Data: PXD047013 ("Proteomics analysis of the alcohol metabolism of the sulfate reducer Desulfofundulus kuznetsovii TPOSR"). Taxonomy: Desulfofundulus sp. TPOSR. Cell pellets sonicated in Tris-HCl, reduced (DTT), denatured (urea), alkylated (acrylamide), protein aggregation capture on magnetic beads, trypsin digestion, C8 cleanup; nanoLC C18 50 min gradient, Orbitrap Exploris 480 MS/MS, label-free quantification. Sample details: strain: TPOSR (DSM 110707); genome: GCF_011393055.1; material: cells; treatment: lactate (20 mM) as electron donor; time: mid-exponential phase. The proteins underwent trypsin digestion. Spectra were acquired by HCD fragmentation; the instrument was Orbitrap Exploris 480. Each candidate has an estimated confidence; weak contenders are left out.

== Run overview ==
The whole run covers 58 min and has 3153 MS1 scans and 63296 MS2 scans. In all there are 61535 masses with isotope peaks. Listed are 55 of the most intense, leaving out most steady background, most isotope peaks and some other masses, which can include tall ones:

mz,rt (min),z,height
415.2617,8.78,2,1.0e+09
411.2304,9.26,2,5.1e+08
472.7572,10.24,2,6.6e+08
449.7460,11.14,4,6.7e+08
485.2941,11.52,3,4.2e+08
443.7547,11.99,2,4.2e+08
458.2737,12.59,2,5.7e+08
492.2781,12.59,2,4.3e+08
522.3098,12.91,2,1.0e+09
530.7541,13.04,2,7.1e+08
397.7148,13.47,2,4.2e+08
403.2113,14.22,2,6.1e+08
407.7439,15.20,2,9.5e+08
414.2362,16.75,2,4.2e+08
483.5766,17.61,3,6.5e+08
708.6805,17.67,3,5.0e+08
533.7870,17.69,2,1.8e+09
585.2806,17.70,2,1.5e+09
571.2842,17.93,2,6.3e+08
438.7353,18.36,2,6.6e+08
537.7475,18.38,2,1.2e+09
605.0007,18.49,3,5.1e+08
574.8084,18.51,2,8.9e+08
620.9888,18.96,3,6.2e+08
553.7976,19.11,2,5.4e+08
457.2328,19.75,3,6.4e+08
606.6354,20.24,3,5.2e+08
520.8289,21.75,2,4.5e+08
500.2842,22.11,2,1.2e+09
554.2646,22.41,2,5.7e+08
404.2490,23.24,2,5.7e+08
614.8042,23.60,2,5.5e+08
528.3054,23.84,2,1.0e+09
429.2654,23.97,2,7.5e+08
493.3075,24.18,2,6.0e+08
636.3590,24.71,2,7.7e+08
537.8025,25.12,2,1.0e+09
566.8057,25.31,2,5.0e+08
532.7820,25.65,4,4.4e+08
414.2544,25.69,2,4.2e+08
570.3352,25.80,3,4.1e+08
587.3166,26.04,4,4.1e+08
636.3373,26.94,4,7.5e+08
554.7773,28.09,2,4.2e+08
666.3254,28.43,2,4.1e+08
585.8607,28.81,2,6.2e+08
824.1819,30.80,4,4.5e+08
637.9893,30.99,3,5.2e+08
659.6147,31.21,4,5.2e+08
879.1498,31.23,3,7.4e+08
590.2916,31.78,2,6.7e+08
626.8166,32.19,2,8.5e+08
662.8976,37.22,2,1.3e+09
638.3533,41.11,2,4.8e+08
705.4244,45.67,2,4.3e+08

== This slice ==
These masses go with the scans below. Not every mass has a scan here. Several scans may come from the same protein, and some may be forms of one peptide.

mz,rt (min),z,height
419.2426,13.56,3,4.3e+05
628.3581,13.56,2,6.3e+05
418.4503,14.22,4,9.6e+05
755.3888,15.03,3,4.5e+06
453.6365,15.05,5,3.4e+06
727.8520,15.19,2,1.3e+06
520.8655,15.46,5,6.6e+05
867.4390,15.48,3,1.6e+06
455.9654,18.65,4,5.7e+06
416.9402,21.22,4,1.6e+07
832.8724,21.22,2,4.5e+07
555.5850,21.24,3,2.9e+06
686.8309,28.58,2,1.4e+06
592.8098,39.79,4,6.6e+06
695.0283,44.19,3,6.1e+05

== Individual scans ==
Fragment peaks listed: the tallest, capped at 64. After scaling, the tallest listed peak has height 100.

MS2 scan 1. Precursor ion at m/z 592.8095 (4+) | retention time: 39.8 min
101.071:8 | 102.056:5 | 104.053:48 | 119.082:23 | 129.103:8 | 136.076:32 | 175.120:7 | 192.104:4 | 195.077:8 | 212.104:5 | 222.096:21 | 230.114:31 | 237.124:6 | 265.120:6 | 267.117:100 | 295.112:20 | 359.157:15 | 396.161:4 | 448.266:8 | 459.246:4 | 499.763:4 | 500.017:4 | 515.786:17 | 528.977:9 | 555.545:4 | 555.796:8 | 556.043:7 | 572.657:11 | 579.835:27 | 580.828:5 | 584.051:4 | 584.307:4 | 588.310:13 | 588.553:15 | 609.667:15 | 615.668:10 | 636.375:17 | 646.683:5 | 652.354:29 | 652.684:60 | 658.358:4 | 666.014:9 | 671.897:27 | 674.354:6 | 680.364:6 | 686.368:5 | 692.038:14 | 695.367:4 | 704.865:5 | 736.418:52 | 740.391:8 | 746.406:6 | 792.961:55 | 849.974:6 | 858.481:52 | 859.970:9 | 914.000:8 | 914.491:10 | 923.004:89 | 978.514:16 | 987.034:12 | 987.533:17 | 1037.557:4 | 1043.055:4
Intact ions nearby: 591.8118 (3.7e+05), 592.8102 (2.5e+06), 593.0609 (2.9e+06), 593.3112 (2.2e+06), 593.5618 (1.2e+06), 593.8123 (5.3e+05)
Best candidate: MYTQEMLEAIKLVEQTRER, 99%
From: Succinate dehydrogenase / fumarate reductase flavoprotein subunit (SAMN02745219_03089, A0A1M6L904, Desulfofundulus thermosubterraneus)
Annotated peaks: 101.071 imm Q; 102.056 imm E; 104.053 imm M; 136.076 imm Y; 175.120 y1; 212.104 internal TQ-18; 230.114 internal TQ; 237.124 internal YT-28; 265.120 internal YT; 267.117 a2; 295.112 b2; 359.157 internal TQE; 396.161 b3; 448.266 y11^3+; 459.246 y7^2+; 515.786 y8^2+; 528.977 y13^3+; 572.657 y14^3+; 579.835 y9^2+; 588.310 parent-18^4+; 588.553 parent-17^4+; 615.668 y15^3+; 636.375 y10^2+; 658.358 y16^3+; 671.897 y11^2+; 692.038 y17^3+; 736.418 y12^2+; 792.961 y13^2+; 849.974 y14-17^2+; 858.481 y14^2+; 914.000 y15-18^2+; 914.491 y15-17^2+; 923.004 y15^2+; 978.514 y16-17^2+; 987.034 y16^2+; 987.533 y16^2+ isotope; 1037.557 y17^2+

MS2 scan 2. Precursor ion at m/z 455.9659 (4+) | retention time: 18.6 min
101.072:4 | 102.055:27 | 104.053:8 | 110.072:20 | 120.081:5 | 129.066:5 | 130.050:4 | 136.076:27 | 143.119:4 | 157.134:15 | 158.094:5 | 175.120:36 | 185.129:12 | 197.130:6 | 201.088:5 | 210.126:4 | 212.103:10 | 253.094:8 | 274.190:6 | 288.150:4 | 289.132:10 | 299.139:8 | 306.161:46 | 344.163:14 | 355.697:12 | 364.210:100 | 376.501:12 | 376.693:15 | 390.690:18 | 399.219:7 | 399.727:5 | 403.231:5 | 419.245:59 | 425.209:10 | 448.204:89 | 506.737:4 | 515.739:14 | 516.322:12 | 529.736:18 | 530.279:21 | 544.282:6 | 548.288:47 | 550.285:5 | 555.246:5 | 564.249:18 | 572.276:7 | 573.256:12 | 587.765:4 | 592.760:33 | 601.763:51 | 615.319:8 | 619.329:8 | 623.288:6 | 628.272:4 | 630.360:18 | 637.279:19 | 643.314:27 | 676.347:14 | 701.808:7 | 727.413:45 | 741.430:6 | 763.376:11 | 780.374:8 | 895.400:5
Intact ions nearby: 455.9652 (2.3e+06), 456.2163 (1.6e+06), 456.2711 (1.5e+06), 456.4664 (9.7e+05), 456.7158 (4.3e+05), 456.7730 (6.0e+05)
Best candidate: RMHFAHDYSGAEIMR, 99%
From: Succinate dehydrogenase / fumarate reductase flavoprotein subunit (SAMN02745219_03089, A0A1M6L904, Desulfofundulus thermosubterraneus)
Annotated peaks: 101.072 internal GA-28; 102.055 imm E; 104.053 imm M; 110.072 imm H; 120.081 imm F; 129.066 internal GA; 136.076 imm Y; 158.094 y1-17; 175.120 y1; 201.088 internal AE; 210.126 y3^2+; 253.094 internal HD; 288.150 b2; 289.132 y2-17; 299.139 b7^3+; 306.161 y2; 390.690 b6^2+; 419.245 y3; 425.209 b3; 448.204 b7^2+; 529.736 b8^2+; 530.279 y4-18; 544.282 a4; 548.288 y4; 555.246 b4-17; 564.249 b9-18^2+; 572.276 b4; 573.256 b9^2+; 592.760 b10-18^2+; 601.763 b10^2+; 615.319 a5; 619.329 y5; 628.272 b11-18^2+; 637.279 b11^2+; 643.314 b5; 676.347 y6; 701.808 b12^2+; 763.376 y7; 780.374 b6; 895.400 b7

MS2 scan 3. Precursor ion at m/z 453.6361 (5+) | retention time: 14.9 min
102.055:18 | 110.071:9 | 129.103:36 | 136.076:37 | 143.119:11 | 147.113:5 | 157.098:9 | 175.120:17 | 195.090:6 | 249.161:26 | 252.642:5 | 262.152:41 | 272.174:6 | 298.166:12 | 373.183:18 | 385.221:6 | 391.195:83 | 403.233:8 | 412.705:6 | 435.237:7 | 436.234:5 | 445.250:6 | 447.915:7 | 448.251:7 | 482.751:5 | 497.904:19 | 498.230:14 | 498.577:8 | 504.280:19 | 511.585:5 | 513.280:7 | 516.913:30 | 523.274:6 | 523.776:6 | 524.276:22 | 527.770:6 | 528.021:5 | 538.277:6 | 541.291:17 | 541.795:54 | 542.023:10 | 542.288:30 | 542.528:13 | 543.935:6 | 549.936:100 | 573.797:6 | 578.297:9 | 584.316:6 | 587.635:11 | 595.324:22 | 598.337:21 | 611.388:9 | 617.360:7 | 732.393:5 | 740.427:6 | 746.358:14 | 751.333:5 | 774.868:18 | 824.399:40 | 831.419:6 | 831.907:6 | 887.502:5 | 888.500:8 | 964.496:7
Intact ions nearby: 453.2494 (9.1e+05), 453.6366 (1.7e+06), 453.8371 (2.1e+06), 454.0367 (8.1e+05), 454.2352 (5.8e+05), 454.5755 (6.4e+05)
Best candidate: VGPNKGEKFTHEHADLLESR, 90%
From: Succinate dehydrogenase / fumarate reductase flavoprotein subunit (SAMN02745219_03089, A0A1M6L904, Desulfofundulus thermosubterraneus)
Annotated peaks: 102.055 imm E; 110.071 imm H; 129.103 a2; 157.098 b2; 175.120 y1; 252.642 y4^2+; 262.152 y2; 373.183 y3-18; 391.195 y3; 504.280 y4; 549.936 b15^3+; 587.635 b16^3+; 617.360 y5; 732.393 y6; 824.399 b15^2+

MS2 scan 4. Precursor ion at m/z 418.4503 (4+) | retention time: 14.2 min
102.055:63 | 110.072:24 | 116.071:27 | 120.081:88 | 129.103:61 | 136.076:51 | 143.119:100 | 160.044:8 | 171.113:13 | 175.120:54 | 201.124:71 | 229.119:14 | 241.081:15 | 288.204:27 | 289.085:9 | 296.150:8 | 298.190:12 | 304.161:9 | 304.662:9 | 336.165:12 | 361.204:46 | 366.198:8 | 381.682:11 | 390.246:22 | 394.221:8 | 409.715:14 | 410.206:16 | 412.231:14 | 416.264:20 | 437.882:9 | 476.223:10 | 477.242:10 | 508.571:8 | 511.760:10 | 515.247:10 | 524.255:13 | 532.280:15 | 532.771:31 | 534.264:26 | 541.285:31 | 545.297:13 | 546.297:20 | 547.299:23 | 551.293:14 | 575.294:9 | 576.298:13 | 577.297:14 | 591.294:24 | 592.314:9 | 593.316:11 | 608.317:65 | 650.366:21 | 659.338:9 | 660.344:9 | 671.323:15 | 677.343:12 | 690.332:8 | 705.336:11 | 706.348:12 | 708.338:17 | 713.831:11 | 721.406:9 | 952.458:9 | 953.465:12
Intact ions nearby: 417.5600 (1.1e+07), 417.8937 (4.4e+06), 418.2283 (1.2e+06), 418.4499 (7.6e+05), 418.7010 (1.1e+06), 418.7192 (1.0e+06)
Best candidate: FPDGTMHTIHGGGTSR, 99%
From: Succinate dehydrogenase / fumarate reductase flavoprotein subunit (SAMN02745219_03089, A0A1M6L904, Desulfofundulus thermosubterraneus)
Annotated peaks: 110.072 imm H; 120.081 imm F; 175.120 y1; 336.165 y7^2+; 381.682 y15^4+; 437.882 y13^3+; 476.223 y14^3+; 477.242 y5; 508.571 y15^3+; 511.760 y10^2+; 534.264 y6; 671.323 y7; 713.831 y14^2+

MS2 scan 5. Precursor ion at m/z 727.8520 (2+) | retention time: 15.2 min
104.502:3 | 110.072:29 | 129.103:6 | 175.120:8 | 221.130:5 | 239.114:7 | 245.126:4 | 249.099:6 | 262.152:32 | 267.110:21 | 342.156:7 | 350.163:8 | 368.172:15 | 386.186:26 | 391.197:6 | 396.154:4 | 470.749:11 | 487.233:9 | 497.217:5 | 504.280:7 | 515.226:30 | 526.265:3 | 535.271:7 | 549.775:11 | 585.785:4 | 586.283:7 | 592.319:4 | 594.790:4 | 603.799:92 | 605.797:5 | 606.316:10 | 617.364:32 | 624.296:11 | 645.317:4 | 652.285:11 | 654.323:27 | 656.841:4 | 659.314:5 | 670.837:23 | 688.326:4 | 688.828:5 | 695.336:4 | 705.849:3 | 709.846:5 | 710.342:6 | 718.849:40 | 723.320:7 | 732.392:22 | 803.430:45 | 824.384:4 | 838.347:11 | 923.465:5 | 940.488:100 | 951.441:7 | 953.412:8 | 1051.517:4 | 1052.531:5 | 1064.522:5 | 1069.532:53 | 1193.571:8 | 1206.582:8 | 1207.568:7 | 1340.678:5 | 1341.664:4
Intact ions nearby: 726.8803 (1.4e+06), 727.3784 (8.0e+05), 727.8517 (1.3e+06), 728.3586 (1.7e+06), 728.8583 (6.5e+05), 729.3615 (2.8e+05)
Against scan 3, this peptide measures about 809.45 Da lighter. Recurring here: that scan's y1, y2, y3, y4, y5 and y6.
Best candidate: FTHEHADLLESR, 90%
From: Succinate dehydrogenase / fumarate reductase flavoprotein subunit (SAMN02745219_03089, A0A1M6L904, Desulfofundulus thermosubterraneus)
Annotated peaks: 110.072 imm H; 175.120 y1; 221.130 a2; 239.114 internal TH; 245.126 y2-17; 249.099 internal HE-18; 262.152 y2; 267.110 internal HE; 368.172 b3-18; 386.186 b3; 391.197 y3; 470.749 y8^2+; 487.233 a4; 497.217 b4-18; 504.280 y4; 515.226 b4; 526.265 y9-18^2+; 535.271 y9^2+; 594.790 y10-18^2+; 603.799 y10^2+; 617.364 y5; 624.296 a5; 645.317 y11-18^2+; 652.285 b5; 654.323 y11^2+; 718.849 parent-18^2+; 723.320 b6; 732.392 y6; 803.430 y7; 838.347 b7; 923.465 y8-17; 940.488 y8; 951.441 b8; 1051.517 y9-18; 1064.522 b9; 1069.532 y9; 1193.571 b10; 1206.582 y10

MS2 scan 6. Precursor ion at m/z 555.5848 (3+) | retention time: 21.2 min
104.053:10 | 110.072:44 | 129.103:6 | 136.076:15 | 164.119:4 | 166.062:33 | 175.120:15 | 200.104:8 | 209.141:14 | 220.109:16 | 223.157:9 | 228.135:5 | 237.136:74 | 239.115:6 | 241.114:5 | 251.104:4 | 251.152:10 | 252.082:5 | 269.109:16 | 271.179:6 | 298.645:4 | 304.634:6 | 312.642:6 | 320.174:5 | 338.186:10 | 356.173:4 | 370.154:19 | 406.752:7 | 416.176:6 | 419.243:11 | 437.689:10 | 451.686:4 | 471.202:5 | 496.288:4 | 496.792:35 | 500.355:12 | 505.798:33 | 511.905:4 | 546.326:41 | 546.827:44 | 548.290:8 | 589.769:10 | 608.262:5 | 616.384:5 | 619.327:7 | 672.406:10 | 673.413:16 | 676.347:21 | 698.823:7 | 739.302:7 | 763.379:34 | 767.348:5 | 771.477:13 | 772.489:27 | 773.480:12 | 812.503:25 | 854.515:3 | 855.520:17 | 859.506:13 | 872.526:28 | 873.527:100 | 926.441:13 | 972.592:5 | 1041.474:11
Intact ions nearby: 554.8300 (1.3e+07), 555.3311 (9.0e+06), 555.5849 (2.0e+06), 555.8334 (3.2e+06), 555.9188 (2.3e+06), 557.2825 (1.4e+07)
Relative to scan 2, this peptide measures about 156.10 Da lighter. Shared peaks include scan 2's y1, y3, y4, y5, y6 and y7. Moved by the same mass, divided by the ion's charge: scan 2's b3 to 269.109 (b2 here), b4 to 416.176 (b3 here), b6^2+ to 312.642 (b5^2+ here), b7 to 739.302 (b6 here), b7^2+ to 370.154 (b6^2+ here).
Best candidate: MHFAHDYSGAEIMR, 99%
From: Succinate dehydrogenase / fumarate reductase flavoprotein subunit (SAMN02745219_03089, A0A1M6L904, Desulfofundulus thermosubterraneus)
Annotated peaks: 104.053 imm M; 110.072 imm H; 136.076 imm Y; 175.120 y1; 241.114 a2; 269.109 b2; 312.642 b5^2+; 356.173 internal HFA; 370.154 b6^2+; 416.176 b3; 419.243 y3; 451.686 b7^2+; 471.202 internal FAHD; 511.905 y13^3+; 548.290 y4; 589.769 y10^2+; 619.327 y5; 676.347 y6; 698.823 y12^2+; 739.302 b6; 763.379 y7; 767.348 y13^2+; 926.441 y8; 1041.474 y9
Probable second peptide in the scan: VHTVGDILVR, 2+, precursor 554.83. Ions: 237.136 b2; 338.186 b3; 500.355 y4; 672.406 y6; 771.477 y7; 872.526 y8

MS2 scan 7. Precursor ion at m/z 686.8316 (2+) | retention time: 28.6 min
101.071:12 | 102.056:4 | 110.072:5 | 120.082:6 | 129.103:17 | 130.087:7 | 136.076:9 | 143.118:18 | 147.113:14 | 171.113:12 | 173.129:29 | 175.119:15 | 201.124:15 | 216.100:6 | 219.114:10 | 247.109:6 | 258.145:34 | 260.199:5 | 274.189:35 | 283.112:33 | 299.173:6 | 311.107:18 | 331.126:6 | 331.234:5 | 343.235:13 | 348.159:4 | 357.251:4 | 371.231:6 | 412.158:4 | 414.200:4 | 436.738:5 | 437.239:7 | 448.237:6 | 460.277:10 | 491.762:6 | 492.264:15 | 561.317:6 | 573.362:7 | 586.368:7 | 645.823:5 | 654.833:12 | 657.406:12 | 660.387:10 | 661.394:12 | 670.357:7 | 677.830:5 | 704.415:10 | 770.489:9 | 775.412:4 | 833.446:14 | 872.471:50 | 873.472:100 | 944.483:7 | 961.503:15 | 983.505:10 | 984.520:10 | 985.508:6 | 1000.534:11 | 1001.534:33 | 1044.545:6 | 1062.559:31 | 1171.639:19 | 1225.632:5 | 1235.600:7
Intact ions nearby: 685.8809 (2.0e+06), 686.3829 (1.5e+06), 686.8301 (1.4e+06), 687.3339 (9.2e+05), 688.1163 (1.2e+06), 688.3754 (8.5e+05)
Best candidate: M[+15.9949]YTQEMLEAIK, 99%
From: Succinate dehydrogenase / fumarate reductase flavoprotein subunit (SAMN02745219_03089, A0A1M6L904, Desulfofundulus thermosubterraneus)
Annotated peaks: 101.071 imm Q; 102.056 imm E; 129.103 y1-18; 130.087 y1-17; 136.076 imm Y; 147.113 y1; 247.109 b2-64; 260.199 y2; 283.112 a2; 311.107 b2; 331.234 y3; 348.159 b3-64; 412.158 b3; 460.277 y4; 573.362 y5; 654.833 parent-64^2+; 677.830 parent-18^2+; 833.446 y7; 944.483 y8-17; 961.503 y8; 1044.545 y9-18; 1062.559 y9

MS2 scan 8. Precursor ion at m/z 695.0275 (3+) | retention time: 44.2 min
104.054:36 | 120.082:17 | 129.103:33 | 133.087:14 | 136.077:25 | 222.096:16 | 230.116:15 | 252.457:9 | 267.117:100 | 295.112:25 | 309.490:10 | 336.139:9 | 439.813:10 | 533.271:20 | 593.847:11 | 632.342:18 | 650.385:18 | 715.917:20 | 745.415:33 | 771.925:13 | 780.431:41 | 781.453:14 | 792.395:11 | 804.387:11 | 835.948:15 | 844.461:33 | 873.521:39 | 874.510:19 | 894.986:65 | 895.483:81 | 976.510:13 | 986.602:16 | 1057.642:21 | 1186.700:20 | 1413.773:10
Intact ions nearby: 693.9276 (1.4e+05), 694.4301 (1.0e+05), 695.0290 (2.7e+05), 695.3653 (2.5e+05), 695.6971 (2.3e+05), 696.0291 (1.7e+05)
Relative to scan 1, this peptide measures about 285.15 Da lighter. Recurring here: scan 1's b2. Moved by the same mass, divided by the ion's charge: that scan's y12^2+ to 593.847 (y10^2+ here), y13^2+ to 650.385 (y11^2+ here), y15^2+ to 780.431 (y13^2+ here), y16^2+ to 844.461 (y14^2+ here), y17^2+ to 894.986 (y15^2+ here).
Best candidate: MYTQEMLEAIKLVEQTR, 99%
From: Succinate dehydrogenase / fumarate reductase flavoprotein subunit (SAMN02745219_03089, A0A1M6L904, Desulfofundulus thermosubterraneus)
Annotated peaks: 104.054 imm M; 136.077 imm Y; 230.116 internal TQ; 267.117 a2; 295.112 b2; 533.271 y4; 593.847 y10^2+; 632.342 y5; 650.385 y11^2+; 771.925 y13-17^2+; 780.431 y13^2+; 835.948 y14-17^2+; 844.461 y14^2+; 873.521 y7; 894.986 y15^2+; 895.483 y15^2+ isotope; 976.510 y16^2+; 986.602 y8; 1057.642 y9; 1413.773 y12-17

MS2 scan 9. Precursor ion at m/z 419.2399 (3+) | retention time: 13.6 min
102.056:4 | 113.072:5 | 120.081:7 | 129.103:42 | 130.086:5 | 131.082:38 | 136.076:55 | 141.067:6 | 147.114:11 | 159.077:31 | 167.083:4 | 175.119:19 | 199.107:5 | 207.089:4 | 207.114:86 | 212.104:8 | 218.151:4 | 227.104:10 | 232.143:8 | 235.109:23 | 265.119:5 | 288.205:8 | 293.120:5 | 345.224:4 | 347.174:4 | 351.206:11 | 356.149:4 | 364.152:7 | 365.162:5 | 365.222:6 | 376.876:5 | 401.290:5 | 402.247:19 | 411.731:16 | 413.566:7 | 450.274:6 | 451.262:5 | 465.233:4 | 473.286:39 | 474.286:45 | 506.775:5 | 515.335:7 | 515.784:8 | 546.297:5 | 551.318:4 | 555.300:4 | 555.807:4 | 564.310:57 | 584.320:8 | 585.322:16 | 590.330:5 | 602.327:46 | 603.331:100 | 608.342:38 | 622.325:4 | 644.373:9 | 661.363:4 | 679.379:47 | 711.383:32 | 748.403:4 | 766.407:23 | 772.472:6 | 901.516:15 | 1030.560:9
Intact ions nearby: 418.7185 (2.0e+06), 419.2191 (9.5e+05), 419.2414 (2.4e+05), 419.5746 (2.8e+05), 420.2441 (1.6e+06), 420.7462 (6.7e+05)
Best candidate: KPEEKENLLR, 99%
From: Succinate dehydrogenase / fumarate reductase flavoprotein subunit (SAMN02745219_03089, A0A1M6L904, Desulfofundulus thermosubterraneus)
Annotated peaks: 102.056 imm E; 175.119 y1; 288.205 y2; 401.290 y3; 413.566 parent-17^3+; 451.262 y7^2+; 506.775 y8-18^2+; 515.335 y4; 515.784 y8^2+; 555.300 y9-18^2+; 564.310 y9^2+; 644.373 y5; 772.472 y6; 901.516 y7; 1030.560 y8

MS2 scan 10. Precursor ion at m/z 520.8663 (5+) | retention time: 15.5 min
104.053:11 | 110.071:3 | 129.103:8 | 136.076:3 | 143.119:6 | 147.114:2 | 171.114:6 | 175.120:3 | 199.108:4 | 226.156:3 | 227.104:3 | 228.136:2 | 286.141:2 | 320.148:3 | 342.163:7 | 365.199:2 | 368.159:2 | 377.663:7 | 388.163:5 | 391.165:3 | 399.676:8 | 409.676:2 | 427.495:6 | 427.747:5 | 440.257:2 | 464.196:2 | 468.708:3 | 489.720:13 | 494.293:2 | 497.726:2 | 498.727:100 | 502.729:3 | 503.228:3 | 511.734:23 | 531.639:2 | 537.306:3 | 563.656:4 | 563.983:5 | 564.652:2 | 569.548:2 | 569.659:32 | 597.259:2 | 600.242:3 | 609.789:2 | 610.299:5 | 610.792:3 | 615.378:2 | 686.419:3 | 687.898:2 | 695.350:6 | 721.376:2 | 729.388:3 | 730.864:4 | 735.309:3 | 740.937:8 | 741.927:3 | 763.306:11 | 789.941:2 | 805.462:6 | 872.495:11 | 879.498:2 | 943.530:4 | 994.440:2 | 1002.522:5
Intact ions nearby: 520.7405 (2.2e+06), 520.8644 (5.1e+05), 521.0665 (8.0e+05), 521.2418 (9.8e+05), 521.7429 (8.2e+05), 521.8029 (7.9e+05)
Best candidate: SYHPDYMPEATRPVKVGPNKGEK, 90%
From: Succinate dehydrogenase / fumarate reductase flavoprotein subunit (SAMN02745219_03089, A0A1M6L904, Desulfofundulus thermosubterraneus)
Annotated peaks: 104.053 imm M; 110.071 imm H; 129.103 y1-18; 136.076 imm Y; 147.114 y1; 365.199 y7^2+; 388.163 b3; 494.293 y14^3+; 537.306 y15^3+; 569.659 y16^3+; 600.242 b5; 729.388 y7; 735.309 a6; 740.937 y14^2+; 763.306 b6; 805.462 y15^2+

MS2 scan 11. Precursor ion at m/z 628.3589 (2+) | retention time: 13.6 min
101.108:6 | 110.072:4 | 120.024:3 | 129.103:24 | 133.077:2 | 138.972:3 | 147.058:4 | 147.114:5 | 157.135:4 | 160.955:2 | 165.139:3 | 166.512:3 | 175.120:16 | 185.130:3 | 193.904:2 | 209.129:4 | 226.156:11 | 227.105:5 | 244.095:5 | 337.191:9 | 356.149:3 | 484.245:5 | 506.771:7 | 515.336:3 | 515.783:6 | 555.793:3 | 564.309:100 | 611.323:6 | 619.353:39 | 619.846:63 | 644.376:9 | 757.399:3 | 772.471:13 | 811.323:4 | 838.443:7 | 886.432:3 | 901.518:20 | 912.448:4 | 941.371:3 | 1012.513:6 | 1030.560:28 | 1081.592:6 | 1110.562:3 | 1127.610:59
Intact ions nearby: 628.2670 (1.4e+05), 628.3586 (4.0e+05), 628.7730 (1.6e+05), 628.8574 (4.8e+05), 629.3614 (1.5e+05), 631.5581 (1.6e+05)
Same neutral mass as scan 9, at another charge and at about the same time. The peaks in common include scan 9's y1, y4, y5, y6, y7, y8, y8^2+ and y9^2+.
Best candidate: KPEEKENLLR, 99%
From: Succinate dehydrogenase / fumarate reductase flavoprotein subunit (SAMN02745219_03089, A0A1M6L904, Desulfofundulus thermosubterraneus)
Annotated peaks: 101.108 a1; 175.120 y1; 209.129 b2-17; 226.156 b2; 227.105 internal PE; 244.095 internal EN; 337.191 b3-18; 356.149 internal PEE; 484.245 b4; 515.336 y4; 515.783 y8^2+; 555.793 y9-17^2+; 564.309 y9^2+; 619.353 parent-18^2+; 619.846 parent-17^2+; 644.376 y5; 772.471 y6; 901.518 y7; 1030.560 y8; 1081.592 b9; 1127.610 y9

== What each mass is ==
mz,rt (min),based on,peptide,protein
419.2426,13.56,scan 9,KPEEKENLLR,Succinate dehydrogenase / fumarate reductase flavoprotein subunit (A0A1M6L904)
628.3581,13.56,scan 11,KPEEKENLLR,Succinate dehydrogenase / fumarate reductase flavoprotein subunit (A0A1M6L904)
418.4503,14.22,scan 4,FPDGTMHTIHGGGTSR,Succinate dehydrogenase / fumarate reductase flavoprotein subunit (A0A1M6L904)
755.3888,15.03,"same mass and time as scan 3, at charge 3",VGPNKGEKFTHEHADLLESR,Succinate dehydrogenase / fumarate reductase flavoprotein subunit (A0A1M6L904)
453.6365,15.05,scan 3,VGPNKGEKFTHEHADLLESR,Succinate dehydrogenase / fumarate reductase flavoprotein subunit (A0A1M6L904)
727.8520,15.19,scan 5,FTHEHADLLESR,Succinate dehydrogenase / fumarate reductase flavoprotein subunit (A0A1M6L904)
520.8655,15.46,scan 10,SYHPDYMPEATRPVKVGPNKGEK,Succinate dehydrogenase / fumarate reductase flavoprotein subunit (A0A1M6L904)
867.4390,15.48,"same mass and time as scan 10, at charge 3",SYHPDYMPEATRPVKVGPNKGEK,Succinate dehydrogenase / fumarate reductase flavoprotein subunit (A0A1M6L904)
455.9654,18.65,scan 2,RMHFAHDYSGAEIMR,Succinate dehydrogenase / fumarate reductase flavoprotein subunit (A0A1M6L904)
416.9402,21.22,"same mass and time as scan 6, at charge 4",MHFAHDYSGAEIMR,Succinate dehydrogenase / fumarate reductase flavoprotein subunit (A0A1M6L904)
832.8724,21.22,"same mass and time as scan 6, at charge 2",MHFAHDYSGAEIMR,Succinate dehydrogenase / fumarate reductase flavoprotein subunit (A0A1M6L904)
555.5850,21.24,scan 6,MHFAHDYSGAEIMR,Succinate dehydrogenase / fumarate reductase flavoprotein subunit (A0A1M6L904)
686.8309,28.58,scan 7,M[+15.9949]YTQEMLEAIK,Succinate dehydrogenase / fumarate reductase flavoprotein subunit (A0A1M6L904)
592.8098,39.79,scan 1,MYTQEMLEAIKLVEQTRER,Succinate dehydrogenase / fumarate reductase flavoprotein subunit (A0A1M6L904)
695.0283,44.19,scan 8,MYTQEMLEAIKLVEQTR,Succinate dehydrogenase / fumarate reductase flavoprotein subunit (A0A1M6L904)

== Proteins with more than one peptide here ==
- Scans 1, 2, 3, 4, 5, 6, 7, 8, 9, 10 and 11: 10 peptides of Succinate dehydrogenase / fumarate reductase flavoprotein subunit (SAMN02745219_03089, A0A1M6L904, Desulfofundulus thermosubterraneus). These scans cover residues 1-19, 29-73, 189-204 and 206-220 of its 533 residues.